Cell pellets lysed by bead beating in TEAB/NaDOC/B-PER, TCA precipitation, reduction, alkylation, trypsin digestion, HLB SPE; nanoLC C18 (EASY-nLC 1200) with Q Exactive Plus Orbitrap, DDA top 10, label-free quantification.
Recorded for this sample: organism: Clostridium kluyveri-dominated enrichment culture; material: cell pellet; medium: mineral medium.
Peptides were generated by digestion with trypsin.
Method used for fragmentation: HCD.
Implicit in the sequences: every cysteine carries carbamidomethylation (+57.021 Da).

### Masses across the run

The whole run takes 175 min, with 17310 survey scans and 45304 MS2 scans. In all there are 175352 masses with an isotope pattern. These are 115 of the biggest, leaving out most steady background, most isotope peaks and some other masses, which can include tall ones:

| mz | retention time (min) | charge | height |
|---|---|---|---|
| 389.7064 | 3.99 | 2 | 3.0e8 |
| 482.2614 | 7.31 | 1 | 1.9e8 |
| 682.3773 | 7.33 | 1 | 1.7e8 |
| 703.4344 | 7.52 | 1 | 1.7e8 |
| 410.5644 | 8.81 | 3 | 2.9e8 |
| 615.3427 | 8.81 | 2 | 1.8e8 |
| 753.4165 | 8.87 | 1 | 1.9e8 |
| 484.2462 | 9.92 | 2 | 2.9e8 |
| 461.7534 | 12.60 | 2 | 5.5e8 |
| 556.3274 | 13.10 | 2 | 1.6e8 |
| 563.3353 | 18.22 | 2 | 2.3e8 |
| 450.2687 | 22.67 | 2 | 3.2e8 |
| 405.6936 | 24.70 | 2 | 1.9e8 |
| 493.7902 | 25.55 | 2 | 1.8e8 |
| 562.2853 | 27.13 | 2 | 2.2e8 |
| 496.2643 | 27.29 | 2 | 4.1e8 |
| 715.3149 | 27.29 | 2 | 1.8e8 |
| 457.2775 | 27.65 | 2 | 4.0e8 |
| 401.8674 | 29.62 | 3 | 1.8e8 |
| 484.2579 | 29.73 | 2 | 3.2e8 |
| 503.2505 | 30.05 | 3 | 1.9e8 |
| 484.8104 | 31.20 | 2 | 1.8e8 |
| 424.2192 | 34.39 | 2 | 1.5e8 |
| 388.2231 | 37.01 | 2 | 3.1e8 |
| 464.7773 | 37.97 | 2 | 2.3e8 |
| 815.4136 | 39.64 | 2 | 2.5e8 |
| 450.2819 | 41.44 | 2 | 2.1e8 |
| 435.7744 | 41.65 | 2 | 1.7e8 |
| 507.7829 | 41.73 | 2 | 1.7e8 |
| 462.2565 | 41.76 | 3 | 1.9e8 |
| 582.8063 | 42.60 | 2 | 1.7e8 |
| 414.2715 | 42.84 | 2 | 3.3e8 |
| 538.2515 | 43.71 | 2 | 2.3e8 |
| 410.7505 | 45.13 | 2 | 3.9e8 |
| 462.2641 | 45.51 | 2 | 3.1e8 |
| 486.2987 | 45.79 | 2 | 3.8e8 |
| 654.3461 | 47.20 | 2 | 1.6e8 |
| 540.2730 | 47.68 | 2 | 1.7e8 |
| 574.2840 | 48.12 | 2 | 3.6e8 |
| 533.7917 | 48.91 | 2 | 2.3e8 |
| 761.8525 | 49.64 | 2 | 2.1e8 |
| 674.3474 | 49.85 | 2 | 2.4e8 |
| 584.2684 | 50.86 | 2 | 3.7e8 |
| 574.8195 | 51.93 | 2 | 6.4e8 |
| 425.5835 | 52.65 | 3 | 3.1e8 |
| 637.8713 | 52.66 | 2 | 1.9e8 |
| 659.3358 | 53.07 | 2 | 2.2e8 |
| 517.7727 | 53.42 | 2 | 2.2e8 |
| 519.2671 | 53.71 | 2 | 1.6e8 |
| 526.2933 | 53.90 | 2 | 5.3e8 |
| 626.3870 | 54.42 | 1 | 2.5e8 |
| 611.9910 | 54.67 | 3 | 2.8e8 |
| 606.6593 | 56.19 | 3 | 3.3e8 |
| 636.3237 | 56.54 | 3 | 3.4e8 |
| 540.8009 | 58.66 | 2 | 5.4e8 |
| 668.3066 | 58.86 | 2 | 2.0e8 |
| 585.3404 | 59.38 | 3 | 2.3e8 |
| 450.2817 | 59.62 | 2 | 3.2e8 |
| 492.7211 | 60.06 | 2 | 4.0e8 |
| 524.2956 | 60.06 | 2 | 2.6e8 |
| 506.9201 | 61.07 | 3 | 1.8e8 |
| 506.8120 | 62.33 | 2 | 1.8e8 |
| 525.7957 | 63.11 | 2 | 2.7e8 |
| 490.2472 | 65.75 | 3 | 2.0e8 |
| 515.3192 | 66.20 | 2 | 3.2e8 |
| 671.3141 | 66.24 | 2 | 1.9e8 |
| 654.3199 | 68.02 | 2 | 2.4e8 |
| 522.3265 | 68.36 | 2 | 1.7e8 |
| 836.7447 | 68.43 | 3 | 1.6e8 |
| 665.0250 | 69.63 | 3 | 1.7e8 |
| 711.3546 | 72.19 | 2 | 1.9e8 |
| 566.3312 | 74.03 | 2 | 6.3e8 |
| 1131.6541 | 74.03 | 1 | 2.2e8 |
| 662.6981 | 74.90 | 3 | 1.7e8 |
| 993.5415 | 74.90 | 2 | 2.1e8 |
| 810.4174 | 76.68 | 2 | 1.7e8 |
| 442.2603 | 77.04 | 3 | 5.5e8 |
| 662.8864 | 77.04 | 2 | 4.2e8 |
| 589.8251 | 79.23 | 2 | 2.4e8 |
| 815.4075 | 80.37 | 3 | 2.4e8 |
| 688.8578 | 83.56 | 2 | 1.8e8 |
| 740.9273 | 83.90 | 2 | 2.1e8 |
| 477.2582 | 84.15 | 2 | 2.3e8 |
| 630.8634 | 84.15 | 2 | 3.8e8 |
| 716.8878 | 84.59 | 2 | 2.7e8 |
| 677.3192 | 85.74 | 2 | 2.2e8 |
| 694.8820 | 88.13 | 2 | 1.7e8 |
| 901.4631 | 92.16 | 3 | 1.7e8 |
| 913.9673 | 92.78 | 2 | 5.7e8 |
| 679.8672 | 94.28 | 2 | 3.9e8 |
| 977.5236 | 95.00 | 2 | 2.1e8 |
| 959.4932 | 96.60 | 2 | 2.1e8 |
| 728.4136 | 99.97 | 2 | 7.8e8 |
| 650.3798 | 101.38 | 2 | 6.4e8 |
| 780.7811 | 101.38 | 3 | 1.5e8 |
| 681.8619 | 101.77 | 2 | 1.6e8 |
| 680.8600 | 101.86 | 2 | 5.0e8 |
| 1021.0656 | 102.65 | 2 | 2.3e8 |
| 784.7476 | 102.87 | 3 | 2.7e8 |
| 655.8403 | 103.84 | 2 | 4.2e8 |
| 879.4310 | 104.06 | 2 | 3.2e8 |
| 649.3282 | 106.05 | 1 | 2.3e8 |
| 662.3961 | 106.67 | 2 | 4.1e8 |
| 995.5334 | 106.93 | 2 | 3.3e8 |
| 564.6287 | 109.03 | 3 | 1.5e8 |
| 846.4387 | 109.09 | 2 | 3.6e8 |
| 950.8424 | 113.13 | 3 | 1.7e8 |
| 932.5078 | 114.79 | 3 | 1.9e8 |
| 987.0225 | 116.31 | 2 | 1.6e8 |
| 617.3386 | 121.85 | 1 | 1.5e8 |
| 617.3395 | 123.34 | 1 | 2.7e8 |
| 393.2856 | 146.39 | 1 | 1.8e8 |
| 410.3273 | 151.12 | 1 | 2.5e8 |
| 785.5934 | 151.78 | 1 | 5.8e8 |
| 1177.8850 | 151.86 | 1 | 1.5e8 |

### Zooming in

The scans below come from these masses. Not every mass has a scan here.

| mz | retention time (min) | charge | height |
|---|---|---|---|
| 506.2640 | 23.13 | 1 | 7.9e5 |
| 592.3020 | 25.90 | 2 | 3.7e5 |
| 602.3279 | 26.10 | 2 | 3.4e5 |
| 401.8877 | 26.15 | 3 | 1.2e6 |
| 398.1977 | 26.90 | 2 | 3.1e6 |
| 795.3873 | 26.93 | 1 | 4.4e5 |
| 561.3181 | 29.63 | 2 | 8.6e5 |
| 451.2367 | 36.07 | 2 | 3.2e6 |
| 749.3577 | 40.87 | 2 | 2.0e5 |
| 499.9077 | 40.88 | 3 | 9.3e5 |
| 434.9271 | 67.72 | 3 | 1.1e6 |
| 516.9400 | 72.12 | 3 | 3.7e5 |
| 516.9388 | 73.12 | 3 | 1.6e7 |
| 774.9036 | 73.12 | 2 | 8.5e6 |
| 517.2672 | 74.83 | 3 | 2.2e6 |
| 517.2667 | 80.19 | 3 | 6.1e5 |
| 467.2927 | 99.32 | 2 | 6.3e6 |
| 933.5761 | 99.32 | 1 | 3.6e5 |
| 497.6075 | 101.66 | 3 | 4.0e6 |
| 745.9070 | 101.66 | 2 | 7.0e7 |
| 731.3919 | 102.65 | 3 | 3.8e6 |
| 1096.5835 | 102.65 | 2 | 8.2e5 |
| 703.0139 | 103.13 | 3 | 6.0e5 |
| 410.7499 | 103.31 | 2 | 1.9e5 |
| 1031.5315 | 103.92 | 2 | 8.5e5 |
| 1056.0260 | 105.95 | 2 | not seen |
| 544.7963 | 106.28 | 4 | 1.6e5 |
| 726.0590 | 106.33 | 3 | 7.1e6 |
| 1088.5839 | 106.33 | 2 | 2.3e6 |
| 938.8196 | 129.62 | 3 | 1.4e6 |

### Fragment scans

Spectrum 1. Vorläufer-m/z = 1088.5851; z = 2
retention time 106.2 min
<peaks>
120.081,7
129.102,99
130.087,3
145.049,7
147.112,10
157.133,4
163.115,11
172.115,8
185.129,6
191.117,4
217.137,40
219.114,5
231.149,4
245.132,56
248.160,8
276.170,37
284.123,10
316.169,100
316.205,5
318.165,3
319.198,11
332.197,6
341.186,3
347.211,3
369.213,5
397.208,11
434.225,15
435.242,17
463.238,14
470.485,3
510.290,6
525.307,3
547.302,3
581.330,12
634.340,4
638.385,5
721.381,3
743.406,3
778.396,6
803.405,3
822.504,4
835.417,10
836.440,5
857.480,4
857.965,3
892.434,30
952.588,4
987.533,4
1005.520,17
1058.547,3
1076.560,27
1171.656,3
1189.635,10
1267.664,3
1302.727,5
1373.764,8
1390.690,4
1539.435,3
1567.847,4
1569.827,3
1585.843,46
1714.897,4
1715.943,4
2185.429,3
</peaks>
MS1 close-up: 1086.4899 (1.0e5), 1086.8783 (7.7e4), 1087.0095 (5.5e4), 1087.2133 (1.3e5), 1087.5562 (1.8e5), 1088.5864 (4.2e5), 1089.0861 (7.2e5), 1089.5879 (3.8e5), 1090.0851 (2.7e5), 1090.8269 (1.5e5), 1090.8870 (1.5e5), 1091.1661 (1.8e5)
Fragment assignments: 120.081 Imm-F | 129.102 y1-H2O | 130.087 y1-NH3 | 147.112 y1 | 157.133 internal-IA-CO | 185.129 internal-IA | 191.117 internal-AF-CO | 217.137 a2 | 219.114 internal-AF | 245.132 b2 | 248.160 y2 | 276.170 internal-FK | 284.123 internal-PDA | 316.169 b3 | 319.198 y3 | 332.197 internal-IAF | 347.211 internal-AFK | 397.208 internal-PDAL | 434.225 y4 | 435.242 a4 | 463.238 b4 | 510.290 internal-PDALI | 547.302 y5 | 581.330 internal-PDALIA | 634.340 y6 | 778.396 y8 | 803.405 b7 | 835.417 y9 | 857.480 y18²⁺ | 892.434 y10 | 987.533 b9 | 1005.520 y11 | 1058.547 y12-H2O | 1076.560 y12 | 1171.656 b11 | 1189.635 y13 | 1302.727 y14 | 1373.764 y15 | 1567.847 y17-H2O | 1585.843 y17
Proposed sequence: MIAFKPDALIALGGGSSIDATK
Match probability: 99%

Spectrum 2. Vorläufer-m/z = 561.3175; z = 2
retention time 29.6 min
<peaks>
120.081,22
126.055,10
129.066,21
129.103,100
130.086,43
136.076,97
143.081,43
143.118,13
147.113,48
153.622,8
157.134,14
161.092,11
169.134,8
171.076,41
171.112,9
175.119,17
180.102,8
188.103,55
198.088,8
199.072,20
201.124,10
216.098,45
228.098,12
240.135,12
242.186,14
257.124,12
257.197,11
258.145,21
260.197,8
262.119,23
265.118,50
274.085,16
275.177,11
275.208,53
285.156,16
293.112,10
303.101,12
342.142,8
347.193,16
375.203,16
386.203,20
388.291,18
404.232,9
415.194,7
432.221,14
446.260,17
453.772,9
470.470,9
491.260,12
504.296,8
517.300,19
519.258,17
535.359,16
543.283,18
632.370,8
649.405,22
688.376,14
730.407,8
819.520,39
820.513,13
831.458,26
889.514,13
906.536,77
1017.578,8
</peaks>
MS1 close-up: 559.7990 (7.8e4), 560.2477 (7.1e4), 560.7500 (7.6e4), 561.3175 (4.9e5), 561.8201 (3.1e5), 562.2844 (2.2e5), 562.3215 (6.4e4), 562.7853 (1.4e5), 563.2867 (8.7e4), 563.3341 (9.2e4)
Fragment assignments: 120.081 Imm-F | 129.103 y1-H2O | 130.086 y1-NH3 | 147.113 y1 | 188.103 a2 | 198.088 b2-H2O | 199.072 b2-NH3 | 216.098 b2 | 240.135 internal-SGI-H2O | 257.197 y2-H2O | 258.145 internal-SGI | 275.208 y2 | 285.156 internal-GIN | 342.142 b4-H2O | 375.203 internal-INF | 388.291 y3 | 432.221 internal-GINF | 453.772 y8²⁺ | 504.296 y9²⁺ | 535.359 y4 | 632.370 y5-NH3 | 649.405 y5 | 819.520 y7 | 889.514 y8-NH3 | 906.536 y8
Proposed sequence: NTSGINFIKK
Match probability: 99%

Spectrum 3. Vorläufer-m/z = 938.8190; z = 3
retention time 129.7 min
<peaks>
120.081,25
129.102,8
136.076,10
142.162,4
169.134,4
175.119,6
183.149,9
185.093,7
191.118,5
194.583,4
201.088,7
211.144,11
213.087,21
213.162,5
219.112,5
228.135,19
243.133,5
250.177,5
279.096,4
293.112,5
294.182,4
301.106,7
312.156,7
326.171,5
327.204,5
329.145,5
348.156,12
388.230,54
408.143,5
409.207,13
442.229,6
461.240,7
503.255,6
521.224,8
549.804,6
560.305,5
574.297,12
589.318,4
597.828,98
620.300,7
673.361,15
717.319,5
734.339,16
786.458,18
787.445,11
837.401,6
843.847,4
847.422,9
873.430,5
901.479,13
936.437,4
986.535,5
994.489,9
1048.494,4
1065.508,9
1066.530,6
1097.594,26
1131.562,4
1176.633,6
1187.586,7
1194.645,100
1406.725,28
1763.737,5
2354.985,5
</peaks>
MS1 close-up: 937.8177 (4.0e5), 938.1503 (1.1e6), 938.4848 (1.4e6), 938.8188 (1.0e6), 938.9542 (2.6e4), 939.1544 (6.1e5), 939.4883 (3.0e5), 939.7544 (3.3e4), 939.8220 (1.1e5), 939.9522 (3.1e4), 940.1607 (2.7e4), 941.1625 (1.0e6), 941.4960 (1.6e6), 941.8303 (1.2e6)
Fragment assignments: 120.081 Imm-F | 136.076 Imm-Y | 175.119 y1 | 185.093 internal-PD-CO | 191.118 internal-FA-CO | 201.088 internal-AE | 213.087 internal-PD | 213.162 internal-IV | 219.112 internal-FA | 228.135 b2 | 243.133 internal-EI | 279.096 internal-DY | 293.112 internal-YE | 294.182 internal-PPV | 312.156 internal-VPD | 327.204 b3 | 329.145 internal-NVD | 348.156 internal-FAE | 388.230 y4 | 408.143 internal-DYE | 409.207 internal-VPDP | 442.229 b4 | 461.240 internal-EIFA | 503.255 y5 | 521.224 internal-DYEI | 574.297 y6 | 589.318 y12-NH3²⁺ | 597.828 y12²⁺ | 673.361 y7 | 717.319 b6-NH3 | 734.339 b6 | 786.458 y8 | 847.422 b7 | 901.479 y9 | 994.489 b8 | 1048.494 b9-NH3 | 1065.508 b9 | 1097.594 y11 | 1176.633 y12-H2O | 1194.645 y12 | 1406.725 b12
Proposed sequence: INVDYEIFAEIVPDPPVDIVAN(+0.98)GVGR at M+2
Match probability: 90%

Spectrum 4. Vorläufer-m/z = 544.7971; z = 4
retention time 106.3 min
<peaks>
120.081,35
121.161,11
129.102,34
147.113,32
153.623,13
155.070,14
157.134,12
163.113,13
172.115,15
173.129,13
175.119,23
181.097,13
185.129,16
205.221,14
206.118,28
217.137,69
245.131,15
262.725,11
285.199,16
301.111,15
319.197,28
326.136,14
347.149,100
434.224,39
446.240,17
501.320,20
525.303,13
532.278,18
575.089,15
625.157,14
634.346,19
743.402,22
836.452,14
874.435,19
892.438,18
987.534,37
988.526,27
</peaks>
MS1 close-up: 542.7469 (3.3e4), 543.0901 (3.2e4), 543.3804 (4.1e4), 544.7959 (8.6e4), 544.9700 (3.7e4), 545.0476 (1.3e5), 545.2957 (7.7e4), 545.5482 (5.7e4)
Same neutral mass as scan 1, in a different charge state and at about the same time. The peaks in common include that scan's b2, b9, y1, y3, y4, y6 and y10.
Fragment assignments: 120.081 Imm-F | 129.102 y1-H2O | 147.113 y1 | 217.137 a2 | 245.131 b2 | 319.197 y3 | 434.224 y4 | 634.346 y6 | 892.438 y10 | 987.534 b9
Proposed sequence: MIAFKPDALIALGGGSSIDATK
Match probability: 90%

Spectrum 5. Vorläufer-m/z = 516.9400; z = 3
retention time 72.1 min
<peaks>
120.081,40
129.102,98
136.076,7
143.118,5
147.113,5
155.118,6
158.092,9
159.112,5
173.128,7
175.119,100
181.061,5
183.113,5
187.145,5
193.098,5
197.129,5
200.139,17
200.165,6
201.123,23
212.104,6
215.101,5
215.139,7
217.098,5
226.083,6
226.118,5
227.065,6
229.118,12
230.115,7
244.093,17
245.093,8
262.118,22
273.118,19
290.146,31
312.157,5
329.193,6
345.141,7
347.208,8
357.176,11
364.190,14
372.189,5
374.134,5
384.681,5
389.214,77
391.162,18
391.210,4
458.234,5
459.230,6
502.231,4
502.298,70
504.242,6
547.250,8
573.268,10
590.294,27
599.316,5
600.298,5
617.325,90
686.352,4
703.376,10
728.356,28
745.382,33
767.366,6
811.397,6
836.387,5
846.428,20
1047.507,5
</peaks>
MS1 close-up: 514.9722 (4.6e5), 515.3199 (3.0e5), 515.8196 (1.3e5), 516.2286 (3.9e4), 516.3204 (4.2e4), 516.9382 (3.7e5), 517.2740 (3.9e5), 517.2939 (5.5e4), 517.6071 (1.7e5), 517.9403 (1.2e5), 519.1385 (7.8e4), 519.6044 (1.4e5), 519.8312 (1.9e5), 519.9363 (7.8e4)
Fragment assignments: 120.081 Imm-F | 158.092 y1-NH3 | 175.119 y1 | 183.113 b2-NH3 | 187.145 internal-LT-CO | 197.129 internal-LT-H2O | 200.139 b2 | 201.123 internal-DL-CO | 212.104 internal-TQ-H2O | 215.101 internal-VD | 215.139 internal-LT | 226.083 internal-NE-H2O | 229.118 internal-DL | 230.115 internal-TQ | 244.093 internal-NE | 262.118 internal-FN | 273.118 y2-NH3 | 290.146 y2 | 329.193 b3-H2O | 345.141 internal-TQD | 347.208 b3 | 357.176 internal-NEL | 364.190 y6-H2O²⁺ | 372.189 y3-NH3 | 389.214 y3 | 391.162 internal-FNE | 458.234 b8-NH3²⁺ | 502.298 y4 | 504.242 internal-FNEL | 573.268 b5-NH3 | 590.294 b5 | 599.316 y5-H2O | 600.298 y5-NH3 | 617.325 y5 | 686.352 b6-NH3 | 703.376 b6 | 728.356 y6-NH3 | 745.382 y6 | 846.428 y7 | 1047.507 b9
Proposed sequence: AKFNELTQDLVDR
Match probability: 98%

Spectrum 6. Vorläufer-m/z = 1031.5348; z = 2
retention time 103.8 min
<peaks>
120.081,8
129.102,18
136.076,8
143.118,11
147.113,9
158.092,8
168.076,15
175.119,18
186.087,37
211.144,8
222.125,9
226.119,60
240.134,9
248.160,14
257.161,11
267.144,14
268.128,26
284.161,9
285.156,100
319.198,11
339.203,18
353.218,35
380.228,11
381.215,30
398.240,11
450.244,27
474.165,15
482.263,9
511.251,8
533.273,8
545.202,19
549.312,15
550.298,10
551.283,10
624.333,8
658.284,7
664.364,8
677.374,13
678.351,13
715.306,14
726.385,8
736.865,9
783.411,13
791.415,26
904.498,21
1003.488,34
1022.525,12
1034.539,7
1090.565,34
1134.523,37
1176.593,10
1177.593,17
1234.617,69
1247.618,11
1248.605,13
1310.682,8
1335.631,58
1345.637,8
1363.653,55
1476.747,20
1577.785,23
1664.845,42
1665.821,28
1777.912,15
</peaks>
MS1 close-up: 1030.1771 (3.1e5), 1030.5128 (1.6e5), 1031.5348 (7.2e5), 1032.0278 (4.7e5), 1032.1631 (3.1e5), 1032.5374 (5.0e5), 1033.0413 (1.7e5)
Fragment assignments: 120.081 Imm-F | 158.092 a2 | 168.076 b2-H2O | 175.119 y1 | 186.087 b2 | 257.161 a3 | 267.144 b3-H2O | 268.128 b3-NH3 | 285.156 b3 | 380.228 b4-H2O | 381.215 b4-NH3 | 398.240 b4 | 450.244 y3 | 549.312 y4 | 677.374 y5 | 791.415 y6 | 904.498 y7 | 1022.525 p-H2O²⁺ | 1090.565 y9 | 1177.593 y10 | 1234.617 y11 | 1345.637 y12-H2O | 1363.653 y12 | 1476.747 y13 | 1577.785 y14 | 1777.912 y16
Proposed sequence: QGVISTIEGSGEINQVFQR
Match probability: 99%

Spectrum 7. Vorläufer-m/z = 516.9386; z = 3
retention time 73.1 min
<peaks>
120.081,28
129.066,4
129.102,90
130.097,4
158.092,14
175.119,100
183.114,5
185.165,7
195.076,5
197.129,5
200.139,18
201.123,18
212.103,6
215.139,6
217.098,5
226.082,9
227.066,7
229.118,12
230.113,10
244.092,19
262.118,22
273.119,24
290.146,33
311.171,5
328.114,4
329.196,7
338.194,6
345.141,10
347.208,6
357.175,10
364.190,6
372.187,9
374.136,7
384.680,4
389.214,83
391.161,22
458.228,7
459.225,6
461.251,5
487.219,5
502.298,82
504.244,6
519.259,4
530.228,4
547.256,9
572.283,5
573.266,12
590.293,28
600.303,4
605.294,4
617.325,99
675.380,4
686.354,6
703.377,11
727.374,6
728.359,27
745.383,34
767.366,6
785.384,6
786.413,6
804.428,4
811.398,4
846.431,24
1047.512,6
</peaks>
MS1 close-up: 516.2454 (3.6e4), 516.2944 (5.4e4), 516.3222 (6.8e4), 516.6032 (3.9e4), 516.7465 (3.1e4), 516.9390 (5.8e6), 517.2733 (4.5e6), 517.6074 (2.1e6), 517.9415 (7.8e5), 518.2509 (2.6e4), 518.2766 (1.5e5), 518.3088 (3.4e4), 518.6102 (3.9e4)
The same precursor as scan 5. Recurring here: that scan's b9, y1, y2, y3, y4, y5, y6 and y7.
Fragment assignments: 120.081 Imm-F | 158.092 y1-NH3 | 175.119 y1 | 183.114 b2-NH3 | 197.129 internal-LT-H2O | 200.139 b2 | 201.123 internal-DL-CO | 212.103 internal-TQ-H2O | 215.139 internal-LT | 226.082 internal-NE-H2O | 229.118 internal-DL | 230.113 internal-TQ | 244.092 internal-NE | 262.118 internal-FN | 273.119 y2-NH3 | 290.146 y2 | 329.196 b3-H2O | 345.141 internal-TQD | 347.208 b3 | 357.175 internal-NEL | 364.190 y6-H2O²⁺ | 372.187 y3-NH3 | 389.214 y3 | 391.161 internal-FNE | 458.228 b8-NH3²⁺ | 461.251 b4 | 502.298 y4 | 504.244 internal-FNEL | 519.259 internal-KFNE | 572.283 b5-H2O | 573.266 b5-NH3 | 590.293 b5 | 600.303 y5-NH3 | 617.325 y5 | 675.380 a6 | 686.354 b6-NH3 | 703.377 b6 | 727.374 y6-H2O | 728.359 y6-NH3 | 745.383 y6 | 786.413 b7-H2O | 804.428 b7 | 846.431 y7 | 1047.512 b9
Proposed sequence: AKFNELTQDLVDR
Match probability: 95%

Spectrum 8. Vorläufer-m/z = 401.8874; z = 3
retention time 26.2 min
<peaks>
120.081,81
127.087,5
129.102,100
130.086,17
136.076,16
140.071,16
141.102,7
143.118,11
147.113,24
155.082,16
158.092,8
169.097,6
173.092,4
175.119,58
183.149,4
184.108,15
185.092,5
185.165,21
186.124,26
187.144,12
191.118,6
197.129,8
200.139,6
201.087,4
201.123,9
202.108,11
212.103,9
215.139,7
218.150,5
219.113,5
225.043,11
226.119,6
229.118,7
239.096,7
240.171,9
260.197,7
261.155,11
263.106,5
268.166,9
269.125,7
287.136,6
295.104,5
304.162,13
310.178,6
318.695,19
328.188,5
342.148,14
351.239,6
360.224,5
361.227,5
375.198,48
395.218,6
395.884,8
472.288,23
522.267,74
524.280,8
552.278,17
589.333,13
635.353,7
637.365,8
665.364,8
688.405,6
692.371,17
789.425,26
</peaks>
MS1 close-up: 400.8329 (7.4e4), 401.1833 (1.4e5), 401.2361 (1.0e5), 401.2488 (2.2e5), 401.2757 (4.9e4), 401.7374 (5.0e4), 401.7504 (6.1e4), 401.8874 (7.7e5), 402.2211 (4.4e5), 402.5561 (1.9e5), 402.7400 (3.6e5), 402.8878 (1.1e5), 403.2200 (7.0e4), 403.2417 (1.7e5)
Fragment assignments: 120.081 Imm-F | 127.087 internal-PG-CO | 155.082 internal-PG | 158.092 y1-NH3 | 173.092 internal-AE-CO | 175.119 y1 | 186.124 internal-GK | 191.118 internal-FA-CO | 201.087 internal-AE | 212.103 b2-H2O | 219.113 internal-FA | 268.166 internal-PGI | 269.125 b3-H2O | 287.136 b3 | 304.162 y2 | 375.198 y3 | 395.218 y7²⁺ | 395.884 p-H2O³⁺ | 522.267 y4 | 552.278 b6-NH3 | 635.353 y5 | 665.364 b7-NH3 | 692.371 y6 | 789.425 y7
Proposed sequence: QTGKPGIFAER
Match probability: 99%

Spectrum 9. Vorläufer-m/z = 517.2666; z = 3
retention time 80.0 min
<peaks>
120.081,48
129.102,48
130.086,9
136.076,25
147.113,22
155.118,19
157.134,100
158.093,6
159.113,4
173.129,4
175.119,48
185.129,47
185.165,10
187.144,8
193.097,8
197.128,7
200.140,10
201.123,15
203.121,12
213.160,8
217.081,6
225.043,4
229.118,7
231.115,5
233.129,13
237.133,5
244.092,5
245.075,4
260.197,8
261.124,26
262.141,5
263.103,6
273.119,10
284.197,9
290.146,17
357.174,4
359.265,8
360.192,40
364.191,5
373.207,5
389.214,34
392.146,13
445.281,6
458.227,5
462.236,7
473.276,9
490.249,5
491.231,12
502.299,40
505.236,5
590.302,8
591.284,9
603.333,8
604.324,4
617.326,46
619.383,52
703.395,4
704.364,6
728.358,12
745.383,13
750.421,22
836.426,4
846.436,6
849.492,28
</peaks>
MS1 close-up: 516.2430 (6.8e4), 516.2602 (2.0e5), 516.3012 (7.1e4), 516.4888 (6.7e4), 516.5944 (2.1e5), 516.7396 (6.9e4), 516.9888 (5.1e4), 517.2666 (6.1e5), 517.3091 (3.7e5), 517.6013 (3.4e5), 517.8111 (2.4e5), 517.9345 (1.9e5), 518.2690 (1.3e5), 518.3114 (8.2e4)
Compared with scan 5, this peptide measures about 0.98 Da heavier. Shared peaks include scan 5's b2, y1, y2, y3, y4, y5, y6 and y7. Shifted by that mass: scan 5's b5 to 591.284, b6 to 704.364.
Fragment assignments: 120.081 Imm-F | 158.093 y1-NH3 | 175.119 y1 | 200.140 b2 | 273.119 y2-NH3 | 290.146 y2 | 357.174 internal-QDL | 364.191 y6-H2O²⁺ | 389.214 y3 | 392.146 internal-FN(+0.98)E | 458.227 b8-H2O²⁺ | 462.236 b4 | 502.299 y4 | 591.284 b5 | 617.326 y5 | 704.364 b6 | 728.358 y6-NH3 | 745.383 y6 | 846.436 y7
Proposed sequence: AKFN(+0.98)ELTQDLVDR
Match probability: 90%

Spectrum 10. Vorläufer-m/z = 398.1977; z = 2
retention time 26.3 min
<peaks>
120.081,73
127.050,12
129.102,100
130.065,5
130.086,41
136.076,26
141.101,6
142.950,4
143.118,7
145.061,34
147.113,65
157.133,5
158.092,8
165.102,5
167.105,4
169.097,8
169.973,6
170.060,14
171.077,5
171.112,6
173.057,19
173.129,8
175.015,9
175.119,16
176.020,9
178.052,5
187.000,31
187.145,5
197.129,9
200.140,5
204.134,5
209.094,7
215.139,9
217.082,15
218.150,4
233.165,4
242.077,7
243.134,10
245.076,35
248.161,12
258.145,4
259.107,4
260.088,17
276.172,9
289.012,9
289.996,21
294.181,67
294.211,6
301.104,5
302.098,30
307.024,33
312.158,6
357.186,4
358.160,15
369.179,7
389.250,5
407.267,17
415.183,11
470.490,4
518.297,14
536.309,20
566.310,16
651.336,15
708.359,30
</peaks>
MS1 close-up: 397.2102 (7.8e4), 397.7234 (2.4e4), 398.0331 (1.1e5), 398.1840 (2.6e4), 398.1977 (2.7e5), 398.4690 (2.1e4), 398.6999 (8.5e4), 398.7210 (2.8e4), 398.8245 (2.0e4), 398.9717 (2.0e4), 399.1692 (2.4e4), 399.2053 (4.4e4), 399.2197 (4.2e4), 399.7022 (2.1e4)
Fragment assignments: 120.081 Imm-F | 127.050 b2-H2O | 129.102 y1-H2O | 130.086 y1-NH3 | 145.061 b2 | 147.113 y1 | 173.057 internal-GD | 215.139 internal-EL-CO | 217.082 internal-DE-CO | 242.077 b3-H2O | 243.134 internal-EL | 245.076 internal-DE | 260.088 b3 | 276.172 y2-H2O | 294.181 y2 | 302.098 internal-GDE | 358.160 internal-DEL | 407.267 y3 | 415.183 internal-GDEL | 518.297 y4-H2O | 536.309 y4 | 651.336 y5 | 708.359 y6
Proposed sequence: SGDELFK
Match probability: 99%

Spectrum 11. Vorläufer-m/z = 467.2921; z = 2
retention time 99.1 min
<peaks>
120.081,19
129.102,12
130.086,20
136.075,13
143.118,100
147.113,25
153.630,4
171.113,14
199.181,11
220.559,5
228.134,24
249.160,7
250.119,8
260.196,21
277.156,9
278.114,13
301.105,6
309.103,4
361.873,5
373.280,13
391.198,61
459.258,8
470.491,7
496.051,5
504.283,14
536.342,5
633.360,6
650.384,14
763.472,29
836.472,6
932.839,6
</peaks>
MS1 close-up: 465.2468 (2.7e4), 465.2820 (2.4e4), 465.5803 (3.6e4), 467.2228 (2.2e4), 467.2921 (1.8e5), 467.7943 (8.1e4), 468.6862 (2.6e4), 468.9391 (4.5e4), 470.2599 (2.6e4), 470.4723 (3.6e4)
Fragment assignments: 129.102 y1-H2O | 130.086 y1-NH3 | 136.075 Imm-Y | 143.118 a2 | 147.113 y1 | 171.113 b2 | 228.134 internal-LN | 249.160 internal-YL-CO | 250.119 internal-NY-CO | 260.196 y2 | 277.156 internal-YL | 278.114 internal-NY | 373.280 y3 | 391.198 internal-LNY | 504.283 internal-LLNY | 536.342 y4 | 633.360 y5-NH3 | 650.384 y5 | 763.472 y6
Proposed sequence: GLLNYLIK
Match probability: 95%

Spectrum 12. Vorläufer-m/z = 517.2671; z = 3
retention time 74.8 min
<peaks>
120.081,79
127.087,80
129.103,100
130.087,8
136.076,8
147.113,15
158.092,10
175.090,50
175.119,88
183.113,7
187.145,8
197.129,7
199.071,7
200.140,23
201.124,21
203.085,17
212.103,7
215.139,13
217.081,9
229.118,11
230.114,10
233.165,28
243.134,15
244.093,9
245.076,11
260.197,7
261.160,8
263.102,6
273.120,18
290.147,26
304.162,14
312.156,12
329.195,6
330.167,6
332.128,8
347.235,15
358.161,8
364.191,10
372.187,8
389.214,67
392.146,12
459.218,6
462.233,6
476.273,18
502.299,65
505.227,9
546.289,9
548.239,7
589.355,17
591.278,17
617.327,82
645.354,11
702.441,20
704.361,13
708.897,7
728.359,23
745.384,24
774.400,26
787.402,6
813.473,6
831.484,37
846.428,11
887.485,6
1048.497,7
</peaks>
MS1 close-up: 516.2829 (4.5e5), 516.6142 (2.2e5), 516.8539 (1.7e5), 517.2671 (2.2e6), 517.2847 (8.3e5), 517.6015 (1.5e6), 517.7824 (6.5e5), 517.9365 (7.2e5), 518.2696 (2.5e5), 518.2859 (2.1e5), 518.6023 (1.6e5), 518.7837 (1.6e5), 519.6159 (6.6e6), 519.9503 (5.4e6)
The same precursor as scan 9, but 5 min earlier. Recurring here: that scan's b6, y1, y2, y3, y4, y5, y6 and y7.
Fragment assignments: 120.081 Imm-F | 158.092 y1-NH3 | 175.119 y1 | 183.113 b2-NH3 | 187.145 internal-LT-CO | 197.129 internal-LT-H2O | 200.140 b2 | 201.124 internal-DL-CO | 212.103 internal-TQ-H2O | 215.139 internal-LT | 217.081 internal-N(+0.98)E-CO | 229.118 internal-DL | 230.114 internal-TQ | 243.134 internal-EL | 244.093 internal-QD | 245.076 internal-N(+0.98)E | 263.102 internal-FN(+0.98) | 273.120 y2-NH3 | 290.147 y2 | 329.195 b3-H2O | 358.161 internal-N(+0.98)EL | 364.191 y6-H2O²⁺ | 372.187 y3-NH3 | 389.214 y3 | 392.146 internal-FN(+0.98)E | 462.233 b4 | 502.299 y4 | 505.227 internal-FN(+0.98)EL | 591.278 b5 | 617.327 y5 | 704.361 b6 | 728.359 y6-NH3 | 745.384 y6 | 787.402 b7-H2O | 846.428 y7 | 1048.497 b9
Proposed sequence: AKFN(+0.98)ELTQDLVDR
Match probability: 98%

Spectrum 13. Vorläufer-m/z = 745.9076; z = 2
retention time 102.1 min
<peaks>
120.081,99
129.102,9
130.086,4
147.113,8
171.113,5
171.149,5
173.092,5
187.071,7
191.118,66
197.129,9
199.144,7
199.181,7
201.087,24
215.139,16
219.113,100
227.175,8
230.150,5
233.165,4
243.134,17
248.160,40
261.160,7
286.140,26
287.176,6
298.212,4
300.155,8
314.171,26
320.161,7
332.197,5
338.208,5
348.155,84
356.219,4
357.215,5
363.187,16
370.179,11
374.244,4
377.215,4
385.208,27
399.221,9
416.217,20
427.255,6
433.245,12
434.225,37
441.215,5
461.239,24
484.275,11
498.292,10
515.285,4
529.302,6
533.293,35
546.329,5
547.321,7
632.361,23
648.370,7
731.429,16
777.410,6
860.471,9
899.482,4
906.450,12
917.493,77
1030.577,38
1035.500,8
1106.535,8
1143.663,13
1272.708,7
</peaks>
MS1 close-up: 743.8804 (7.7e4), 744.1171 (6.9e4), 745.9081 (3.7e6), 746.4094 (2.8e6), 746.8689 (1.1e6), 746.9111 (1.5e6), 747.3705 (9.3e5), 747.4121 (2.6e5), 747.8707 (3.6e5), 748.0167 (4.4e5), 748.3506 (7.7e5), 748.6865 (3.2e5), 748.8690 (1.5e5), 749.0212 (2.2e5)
Fragment assignments: 120.081 Imm-F | 129.102 y1-H2O | 130.086 y1-NH3 | 147.113 y1 | 171.113 internal-LG | 171.149 internal-VV-CO | 173.092 internal-AE-CO | 187.071 internal-GE | 191.118 a2 | 199.144 internal-VV | 199.181 internal-LL-CO | 201.087 internal-AE | 215.139 internal-EL-CO | 219.113 b2 | 227.175 internal-LL | 230.150 y2-H2O | 243.134 internal-EL | 248.160 y2 | 286.140 internal-GEV | 298.212 internal-VVV | 300.155 internal-LGE | 314.171 internal-AEL | 320.161 a3 | 338.208 internal-ELL-H2O | 348.155 b3 | 356.219 internal-ELL | 357.215 y7-H2O²⁺ | 363.187 y3 | 385.208 internal-GEVV | 399.221 internal-LGEV | 416.217 y4-H2O | 427.255 internal-AELL | 433.245 a4 | 434.225 y4 | 461.239 b4 | 515.285 y5-H2O | 533.293 y5 | 632.361 y6 | 731.429 y7 | 860.471 y8 | 899.482 y9-H2O | 917.493 y9 | 1030.577 y10 | 1143.663 y11 | 1272.708 y12
Proposed sequence: FAELLGEVVVADTK
Match probability: 99%

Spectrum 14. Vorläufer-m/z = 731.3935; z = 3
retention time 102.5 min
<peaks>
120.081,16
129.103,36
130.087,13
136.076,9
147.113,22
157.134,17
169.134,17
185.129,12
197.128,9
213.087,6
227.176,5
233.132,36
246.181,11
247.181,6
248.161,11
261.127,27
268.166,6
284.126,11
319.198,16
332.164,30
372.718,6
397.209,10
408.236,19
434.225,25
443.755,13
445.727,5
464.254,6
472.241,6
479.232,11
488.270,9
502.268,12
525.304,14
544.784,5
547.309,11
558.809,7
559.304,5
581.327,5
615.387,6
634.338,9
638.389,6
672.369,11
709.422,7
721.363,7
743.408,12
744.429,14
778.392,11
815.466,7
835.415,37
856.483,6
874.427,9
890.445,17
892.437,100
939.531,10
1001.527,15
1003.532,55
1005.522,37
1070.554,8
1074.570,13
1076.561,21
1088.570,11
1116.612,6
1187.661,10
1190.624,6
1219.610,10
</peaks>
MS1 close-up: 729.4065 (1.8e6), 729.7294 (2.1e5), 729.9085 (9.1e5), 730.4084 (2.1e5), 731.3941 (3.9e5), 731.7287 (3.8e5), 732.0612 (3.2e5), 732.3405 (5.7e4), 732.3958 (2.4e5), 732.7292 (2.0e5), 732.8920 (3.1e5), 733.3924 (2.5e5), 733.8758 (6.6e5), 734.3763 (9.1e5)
Against scan 4, the neutral mass is about 16.00 Da heavier. Shared peaks include scan 4's y1, y3, y4, y6 and y10. Moved by the same mass: scan 4's b2 to 261.127, b9 to 1003.532.
Fragment assignments: 120.081 Imm-F | 129.103 y1-H2O | 130.087 y1-NH3 | 147.113 y1 | 157.134 internal-IA-CO | 185.129 internal-IA | 197.128 b2-CH4SO | 213.087 internal-PD | 227.176 internal-LI | 233.132 a2 | 248.161 y2 | 261.127 b2 | 268.166 b3-CH4SO | 284.126 internal-PDA | 319.198 y3 | 332.164 b3 | 397.209 internal-PDAL | 434.225 y4 | 445.727 b8²⁺ | 479.232 b4 | 502.268 b9²⁺ | 547.309 y5 | 558.809 b10²⁺ | 581.327 internal-PDALIA | 634.338 y6 | 778.392 y8 | 835.415 y9 | 874.427 y10-H2O | 890.445 b8 | 892.437 y10 | 939.531 b9-CH4SO | 1003.532 b9 | 1005.522 y11 | 1076.561 y12 | 1116.612 b10
Proposed sequence: M(+15.99)IAFKPDALIALGGGSSIDATK
Match probability: 99%

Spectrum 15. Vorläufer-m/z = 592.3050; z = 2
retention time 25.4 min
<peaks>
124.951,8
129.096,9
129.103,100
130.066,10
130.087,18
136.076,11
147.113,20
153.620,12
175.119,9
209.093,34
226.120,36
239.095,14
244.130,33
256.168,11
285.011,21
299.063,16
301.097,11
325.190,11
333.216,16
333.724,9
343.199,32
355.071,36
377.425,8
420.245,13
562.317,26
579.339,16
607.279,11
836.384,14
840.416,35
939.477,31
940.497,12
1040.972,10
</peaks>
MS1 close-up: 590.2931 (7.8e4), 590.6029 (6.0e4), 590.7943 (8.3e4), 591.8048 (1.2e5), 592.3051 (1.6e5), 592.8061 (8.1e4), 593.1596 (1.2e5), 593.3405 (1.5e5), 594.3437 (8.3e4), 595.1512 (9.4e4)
Fragment assignments: 129.103 y1-H2O | 130.087 y1-NH3 | 136.076 Imm-Y | 147.113 y1 | 226.120 b2-H2O | 244.130 b2 | 325.190 b3-H2O | 333.216 y3 | 343.199 b3 | 420.245 y4 | 562.317 y6 | 840.416 y8 | 939.477 y9
Proposed sequence: DKVYDAASSVK at M+1
Match probability: 90%

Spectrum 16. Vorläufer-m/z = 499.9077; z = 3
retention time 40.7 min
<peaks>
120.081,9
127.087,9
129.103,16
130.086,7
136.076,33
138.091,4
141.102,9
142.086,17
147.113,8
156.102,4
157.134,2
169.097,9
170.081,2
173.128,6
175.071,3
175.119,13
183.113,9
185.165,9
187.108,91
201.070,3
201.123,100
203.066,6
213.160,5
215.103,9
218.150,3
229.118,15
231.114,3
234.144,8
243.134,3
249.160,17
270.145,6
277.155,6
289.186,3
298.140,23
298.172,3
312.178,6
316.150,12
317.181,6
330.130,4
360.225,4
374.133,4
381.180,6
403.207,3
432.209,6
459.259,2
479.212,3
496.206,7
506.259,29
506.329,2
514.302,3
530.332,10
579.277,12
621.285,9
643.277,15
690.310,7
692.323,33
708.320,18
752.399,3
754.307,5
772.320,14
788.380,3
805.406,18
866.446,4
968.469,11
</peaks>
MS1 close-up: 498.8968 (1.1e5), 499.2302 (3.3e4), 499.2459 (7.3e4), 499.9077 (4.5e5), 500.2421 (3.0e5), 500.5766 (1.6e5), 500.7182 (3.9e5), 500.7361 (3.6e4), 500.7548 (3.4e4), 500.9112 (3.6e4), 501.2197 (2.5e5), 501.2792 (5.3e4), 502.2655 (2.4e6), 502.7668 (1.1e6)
Fragment assignments: 136.076 Imm-Y | 175.119 y1 | 187.108 a2 | 215.103 b2 | 298.140 internal-DSL-H2O | 312.178 y2 | 316.150 internal-DSL | 330.130 b3 | 403.207 y7²⁺ | 432.209 y3-NH3 | 479.212 internal-DSLY | 506.259 y4 | 621.285 y5 | 692.323 y6 | 788.380 b7-H2O | 805.406 y7 | 968.469 y8
Proposed sequence: DVDSLYIADGHHR
Match probability: 99%

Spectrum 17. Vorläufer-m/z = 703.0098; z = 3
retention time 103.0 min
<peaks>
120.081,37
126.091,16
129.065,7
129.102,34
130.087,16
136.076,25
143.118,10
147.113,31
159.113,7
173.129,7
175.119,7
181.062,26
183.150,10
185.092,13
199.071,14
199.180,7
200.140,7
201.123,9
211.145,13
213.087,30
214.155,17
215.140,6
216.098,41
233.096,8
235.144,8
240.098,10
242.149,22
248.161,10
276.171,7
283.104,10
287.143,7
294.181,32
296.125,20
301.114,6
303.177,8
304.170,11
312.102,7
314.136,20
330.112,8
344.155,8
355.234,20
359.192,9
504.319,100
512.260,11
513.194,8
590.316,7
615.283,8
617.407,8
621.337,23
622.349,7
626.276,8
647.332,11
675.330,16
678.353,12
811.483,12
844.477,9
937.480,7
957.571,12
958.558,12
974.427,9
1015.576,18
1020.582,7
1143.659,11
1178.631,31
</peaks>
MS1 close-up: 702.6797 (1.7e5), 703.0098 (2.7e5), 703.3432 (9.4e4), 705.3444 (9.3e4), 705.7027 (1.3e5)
Fragment assignments: 120.081 Imm-F | 129.102 y1-H2O | 130.087 y1-NH3 | 136.076 Imm-Y | 147.113 y1 | 173.129 internal-TV-CO | 183.150 internal-IP-CO | 185.092 internal-DP-CO | 199.071 b2-NH3 | 201.123 internal-TV | 211.145 internal-IP | 213.087 internal-DP | 216.098 b2 | 276.171 y2-H2O | 294.181 y2 | 296.125 internal-PDT-H2O | 301.114 internal-QGD | 314.136 internal-PDT | 344.155 b3 | 504.319 y4 | 617.407 y5 | 811.483 y7 | 958.558 y8 | 1015.576 y9 | 1178.631 y10
Proposed sequence: SQQGDPDTVYGFGHIPLFK at M+1
Match probability: 70%
Other candidates: SQQ(+0.98)GDPDTVYGFGHIPLFK (15%)
Deamidation and a 13C precursor both add about 1 Da.

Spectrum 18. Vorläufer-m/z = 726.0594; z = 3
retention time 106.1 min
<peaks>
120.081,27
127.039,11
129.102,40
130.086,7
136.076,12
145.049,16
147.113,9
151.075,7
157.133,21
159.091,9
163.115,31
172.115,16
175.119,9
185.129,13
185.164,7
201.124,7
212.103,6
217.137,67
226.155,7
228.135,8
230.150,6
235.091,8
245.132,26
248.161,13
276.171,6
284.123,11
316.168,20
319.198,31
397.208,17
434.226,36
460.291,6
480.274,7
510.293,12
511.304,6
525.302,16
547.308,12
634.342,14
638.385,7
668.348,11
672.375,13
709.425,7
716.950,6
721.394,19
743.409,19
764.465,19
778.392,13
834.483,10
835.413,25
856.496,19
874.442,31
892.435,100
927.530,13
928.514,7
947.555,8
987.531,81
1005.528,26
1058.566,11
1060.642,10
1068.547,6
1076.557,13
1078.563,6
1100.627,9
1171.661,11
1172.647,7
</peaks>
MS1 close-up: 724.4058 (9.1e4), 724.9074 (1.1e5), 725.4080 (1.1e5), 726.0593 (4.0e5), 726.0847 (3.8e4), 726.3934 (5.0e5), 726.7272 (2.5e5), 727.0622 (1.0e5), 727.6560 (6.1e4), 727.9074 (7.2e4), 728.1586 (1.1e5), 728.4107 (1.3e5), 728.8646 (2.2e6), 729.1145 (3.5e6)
Same neutral mass as scan 1, at another charge and at about the same time. Recurring here: scan 1's y4, y5, y6, y8, y9, y10, y11 and y12.
Fragment assignments: 120.081 Imm-F | 129.102 y1-H2O | 130.086 y1-NH3 | 147.113 y1 | 157.133 internal-IA-CO | 185.129 internal-IA | 201.124 internal-SI | 217.137 a2 | 226.155 internal-KP | 228.135 internal-LGG | 230.150 y2-H2O | 245.132 b2 | 248.161 y2 | 276.171 internal-FK | 284.123 internal-PDA | 316.168 b3 | 319.198 y3 | 397.208 internal-PDAL | 434.226 y4 | 460.291 internal-IAFK | 510.293 internal-PDALI | 547.308 y5 | 634.342 y6 | 778.392 y8 | 835.413 y9 | 874.442 b8 | 892.435 y10 | 987.531 b9 | 1005.528 y11 | 1076.557 y12 | 1100.627 b10 | 1171.661 b11
Proposed sequence: MIAFKPDALIALGGGSSIDATK
Match probability: 99%

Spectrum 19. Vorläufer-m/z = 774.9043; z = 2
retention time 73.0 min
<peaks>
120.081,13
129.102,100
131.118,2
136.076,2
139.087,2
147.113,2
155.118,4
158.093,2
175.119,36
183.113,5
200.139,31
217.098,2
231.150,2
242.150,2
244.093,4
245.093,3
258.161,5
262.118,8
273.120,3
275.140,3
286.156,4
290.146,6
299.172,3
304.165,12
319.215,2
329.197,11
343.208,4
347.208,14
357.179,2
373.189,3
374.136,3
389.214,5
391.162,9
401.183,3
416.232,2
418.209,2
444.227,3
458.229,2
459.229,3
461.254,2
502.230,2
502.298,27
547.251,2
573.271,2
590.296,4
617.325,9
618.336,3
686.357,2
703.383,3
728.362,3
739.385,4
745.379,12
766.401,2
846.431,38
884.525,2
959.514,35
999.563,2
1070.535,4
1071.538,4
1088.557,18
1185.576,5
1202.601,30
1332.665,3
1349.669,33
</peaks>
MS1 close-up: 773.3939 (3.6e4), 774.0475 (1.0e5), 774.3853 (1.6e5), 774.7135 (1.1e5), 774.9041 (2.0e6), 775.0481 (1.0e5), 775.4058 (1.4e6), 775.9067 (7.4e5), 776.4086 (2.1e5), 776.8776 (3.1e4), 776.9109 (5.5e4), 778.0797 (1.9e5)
Same neutral mass as scan 7, at another charge and at about the same time. Shared peaks include scan 7's b6, y1, y2, y3, y4, y5, y6 and y7.
Fragment assignments: 120.081 Imm-F | 158.093 y1-NH3 | 175.119 y1 | 183.113 b2-NH3 | 200.139 b2 | 244.093 internal-NE | 262.118 internal-FN | 273.120 y2-NH3 | 290.146 y2 | 319.215 a3 | 329.197 b3-H2O | 347.208 b3 | 357.179 internal-NEL | 389.214 y3 | 391.162 internal-FNE | 444.227 b4-NH3 | 458.229 b8-NH3²⁺ | 461.254 b4 | 502.298 y4 | 573.271 b5-NH3 | 590.296 b5 | 617.325 y5 | 703.383 b6 | 728.362 y6-NH3 | 739.385 y12²⁺ | 745.379 y6 | 846.431 y7 | 959.514 y8 | 1071.538 y9-NH3 | 1088.557 y9 | 1185.576 y10-NH3 | 1202.601 y10 | 1349.669 y11
Proposed sequence: AKFNELTQDLVDR
Match probability: 99%

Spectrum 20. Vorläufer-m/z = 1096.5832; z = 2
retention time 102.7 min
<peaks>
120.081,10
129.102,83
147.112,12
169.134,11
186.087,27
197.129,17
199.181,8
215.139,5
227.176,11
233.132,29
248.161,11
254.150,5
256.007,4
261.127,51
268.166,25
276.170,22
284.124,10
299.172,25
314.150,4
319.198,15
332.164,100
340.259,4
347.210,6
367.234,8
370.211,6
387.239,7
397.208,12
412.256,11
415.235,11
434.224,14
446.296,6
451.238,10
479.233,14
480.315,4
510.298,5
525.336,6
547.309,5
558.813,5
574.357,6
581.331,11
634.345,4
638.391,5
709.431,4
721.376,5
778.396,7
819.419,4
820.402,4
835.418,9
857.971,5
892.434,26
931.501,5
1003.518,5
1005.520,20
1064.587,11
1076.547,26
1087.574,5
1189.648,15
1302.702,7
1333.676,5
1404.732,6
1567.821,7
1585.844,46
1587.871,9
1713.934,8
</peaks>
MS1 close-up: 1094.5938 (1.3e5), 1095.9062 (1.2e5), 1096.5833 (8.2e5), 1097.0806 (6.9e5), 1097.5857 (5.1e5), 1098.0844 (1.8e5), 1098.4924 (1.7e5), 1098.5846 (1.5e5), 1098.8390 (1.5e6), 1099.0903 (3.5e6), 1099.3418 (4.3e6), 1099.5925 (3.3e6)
The same neutral mass as scan 14, in a different charge state and at about the same time. The peaks in common include scan 14's y4, y5, y6, y8, y9, y10, y11 and y12.
Fragment assignments: 120.081 Imm-F | 129.102 y1-H2O | 147.112 y1 | 197.129 b2-CH4SO | 199.181 internal-LI-CO | 227.176 internal-LI | 233.132 a2 | 248.161 y2 | 261.127 b2 | 268.166 b3-CH4SO | 276.170 internal-FK | 284.124 internal-PDA | 299.172 internal-ALGG | 314.150 b3-H2O | 319.198 y3 | 332.164 b3 | 347.210 internal-AFK | 397.208 internal-PDAL | 415.235 b4-CH4SO | 434.224 y4 | 451.238 a4 | 479.233 b4 | 547.309 y5 | 581.331 internal-PDALIA | 634.345 y6 | 721.376 y7 | 778.396 y8 | 835.418 y9 | 892.434 y10 | 1003.518 b9 | 1005.520 y11 | 1064.587 p-CH4SO²⁺ | 1076.547 y12 | 1087.574 p-H2O²⁺ | 1189.648 y13 | 1567.821 y17-H2O | 1585.844 y17 | 1713.934 y18
Proposed sequence: M(+15.99)IAFKPDALIALGGGSSIDATK
Match probability: 99%

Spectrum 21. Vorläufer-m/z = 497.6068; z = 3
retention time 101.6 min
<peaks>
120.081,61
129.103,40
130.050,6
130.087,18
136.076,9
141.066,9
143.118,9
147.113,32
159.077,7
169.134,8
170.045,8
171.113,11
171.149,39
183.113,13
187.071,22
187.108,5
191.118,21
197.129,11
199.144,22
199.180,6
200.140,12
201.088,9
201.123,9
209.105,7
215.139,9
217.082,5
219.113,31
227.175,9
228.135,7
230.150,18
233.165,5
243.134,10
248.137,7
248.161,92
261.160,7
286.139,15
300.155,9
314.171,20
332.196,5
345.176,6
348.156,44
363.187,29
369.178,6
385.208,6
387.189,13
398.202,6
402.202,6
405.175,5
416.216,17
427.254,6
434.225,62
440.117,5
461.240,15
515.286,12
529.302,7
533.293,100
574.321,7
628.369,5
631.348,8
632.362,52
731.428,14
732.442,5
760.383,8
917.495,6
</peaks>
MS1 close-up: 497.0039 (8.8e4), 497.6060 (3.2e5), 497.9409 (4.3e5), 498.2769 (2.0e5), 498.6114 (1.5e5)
Same neutral mass as scan 13, at another charge. Recurring here: scan 13's y1, y2, y3, y4, y5, y6, y7 and y9.
Fragment assignments: 120.081 Imm-F | 129.103 y1-H2O | 130.087 y1-NH3 | 143.118 internal-LG-CO | 147.113 y1 | 159.077 internal-GE-CO | 171.113 internal-LG | 171.149 internal-VV-CO | 187.071 internal-GE | 191.118 a2 | 199.144 internal-VV | 199.180 internal-LL-CO | 201.088 internal-AE | 209.105 y4-NH3²⁺ | 215.139 internal-EL-CO | 217.082 internal-DT | 219.113 b2 | 227.175 internal-LL | 230.150 y2-H2O | 243.134 internal-EL | 248.161 y2 | 286.139 internal-GEV | 300.155 internal-LGE | 314.171 internal-AEL | 345.176 y3-H2O | 348.156 b3 | 363.187 y3 | 385.208 internal-GEVV | 387.189 internal-VADT | 416.216 y4-H2O | 427.254 internal-AELL | 434.225 y4 | 461.240 b4 | 515.286 y5-H2O | 533.293 y5 | 574.321 b5 | 631.348 b6 | 632.362 y6 | 731.428 y7 | 760.383 b7 | 917.495 y9
Proposed sequence: FAELLGEVVVADTK
Match probability: 99%

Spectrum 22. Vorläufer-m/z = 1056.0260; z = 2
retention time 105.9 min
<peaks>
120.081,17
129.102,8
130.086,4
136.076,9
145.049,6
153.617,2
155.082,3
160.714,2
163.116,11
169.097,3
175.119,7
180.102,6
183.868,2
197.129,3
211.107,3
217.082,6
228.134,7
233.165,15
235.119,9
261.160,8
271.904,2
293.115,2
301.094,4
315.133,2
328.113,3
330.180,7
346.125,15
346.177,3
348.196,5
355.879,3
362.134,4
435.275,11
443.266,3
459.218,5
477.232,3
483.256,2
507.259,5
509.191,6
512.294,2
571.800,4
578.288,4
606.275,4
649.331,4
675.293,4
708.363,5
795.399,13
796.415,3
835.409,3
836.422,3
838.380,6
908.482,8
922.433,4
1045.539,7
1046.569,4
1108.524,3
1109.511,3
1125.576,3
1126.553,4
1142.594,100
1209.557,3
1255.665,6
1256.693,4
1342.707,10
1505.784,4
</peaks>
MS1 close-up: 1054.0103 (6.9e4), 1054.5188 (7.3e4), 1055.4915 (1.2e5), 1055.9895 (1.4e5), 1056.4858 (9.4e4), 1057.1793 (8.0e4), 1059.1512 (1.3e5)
Fragment assignments: 120.081 Imm-F | 136.076 Imm-Y | 175.119 y1 | 217.082 internal-SE | 233.165 a2 | 235.119 internal-PH | 261.160 b2 | 293.115 internal-EY | 328.113 internal-SEE-H2O | 330.180 b3-H2O | 346.125 internal-SEE | 348.196 b3 | 435.275 y3 | 459.218 b4-H2O | 477.232 b4 | 509.191 internal-SEEY | 571.800 y10²⁺ | 606.275 b5 | 708.363 y6 | 795.399 y7 | 908.482 y8 | 1045.539 y9 | 1125.576 y10-NH3 | 1142.594 y10 | 1255.665 y11 | 1342.707 y12 | 1505.784 y13
Proposed sequence: FISEEYSIPHISTGDIFR
Match probability: 99%

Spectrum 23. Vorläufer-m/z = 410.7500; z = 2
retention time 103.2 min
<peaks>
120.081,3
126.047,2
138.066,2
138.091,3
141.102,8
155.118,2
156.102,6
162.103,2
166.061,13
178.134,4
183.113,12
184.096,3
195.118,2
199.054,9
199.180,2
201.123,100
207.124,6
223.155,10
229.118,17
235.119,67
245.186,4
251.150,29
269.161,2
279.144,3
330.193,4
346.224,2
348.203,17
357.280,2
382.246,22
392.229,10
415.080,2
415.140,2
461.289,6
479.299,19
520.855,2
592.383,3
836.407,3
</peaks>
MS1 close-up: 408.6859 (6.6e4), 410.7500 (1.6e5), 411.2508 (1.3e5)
Fragment assignments: 201.123 a2 | 207.124 internal-PH-CO | 223.155 internal-HL-CO | 229.118 b2 | 235.119 internal-PH | 245.186 y2 | 251.150 internal-HL | 348.203 internal-LPH | 382.246 y3 | 461.289 y4-H2O | 479.299 y4 | 592.383 y5
Proposed sequence: DLLPHLL
Match probability: 95%

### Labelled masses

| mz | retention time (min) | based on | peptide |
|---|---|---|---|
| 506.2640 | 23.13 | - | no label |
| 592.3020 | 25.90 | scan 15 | DKVYDAASSVK at M+1 |
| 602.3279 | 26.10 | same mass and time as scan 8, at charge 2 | QTGKPGIFAER |
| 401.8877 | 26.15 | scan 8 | QTGKPGIFAER |
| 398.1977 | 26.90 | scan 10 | SGDELFK |
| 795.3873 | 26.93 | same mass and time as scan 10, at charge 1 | SGDELFK |
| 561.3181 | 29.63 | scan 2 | NTSGINFIKK |
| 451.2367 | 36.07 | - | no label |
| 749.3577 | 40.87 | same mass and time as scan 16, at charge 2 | DVDSLYIADGHHR |
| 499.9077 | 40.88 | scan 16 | DVDSLYIADGHHR |
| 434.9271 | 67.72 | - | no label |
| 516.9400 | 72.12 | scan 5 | AKFNELTQDLVDR |
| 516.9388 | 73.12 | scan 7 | AKFNELTQDLVDR |
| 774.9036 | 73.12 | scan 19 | AKFNELTQDLVDR |
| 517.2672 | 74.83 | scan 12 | AKFN(+0.98)ELTQDLVDR |
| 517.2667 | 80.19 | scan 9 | AKFN(+0.98)ELTQDLVDR |
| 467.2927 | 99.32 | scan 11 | GLLNYLIK |
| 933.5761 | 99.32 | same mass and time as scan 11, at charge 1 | GLLNYLIK |
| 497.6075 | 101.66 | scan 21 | FAELLGEVVVADTK |
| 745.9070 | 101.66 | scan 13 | FAELLGEVVVADTK |
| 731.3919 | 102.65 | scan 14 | M(+15.99)IAFKPDALIALGGGSSIDATK |
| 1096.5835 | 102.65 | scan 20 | M(+15.99)IAFKPDALIALGGGSSIDATK |
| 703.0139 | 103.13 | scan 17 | SQQGDPDTVYGFGHIPLFK at M+1 (uncertain) |
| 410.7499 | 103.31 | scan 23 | DLLPHLL |
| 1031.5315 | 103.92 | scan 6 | QGVISTIEGSGEINQVFQR |
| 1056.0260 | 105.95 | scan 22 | FISEEYSIPHISTGDIFR |
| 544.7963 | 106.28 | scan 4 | MIAFKPDALIALGGGSSIDATK |
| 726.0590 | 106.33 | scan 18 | MIAFKPDALIALGGGSSIDATK |
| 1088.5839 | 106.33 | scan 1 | MIAFKPDALIALGGGSSIDATK |
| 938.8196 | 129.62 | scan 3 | INVDYEIFAEIVPDPPVDIVAN(+0.98)GVGR at M+2 |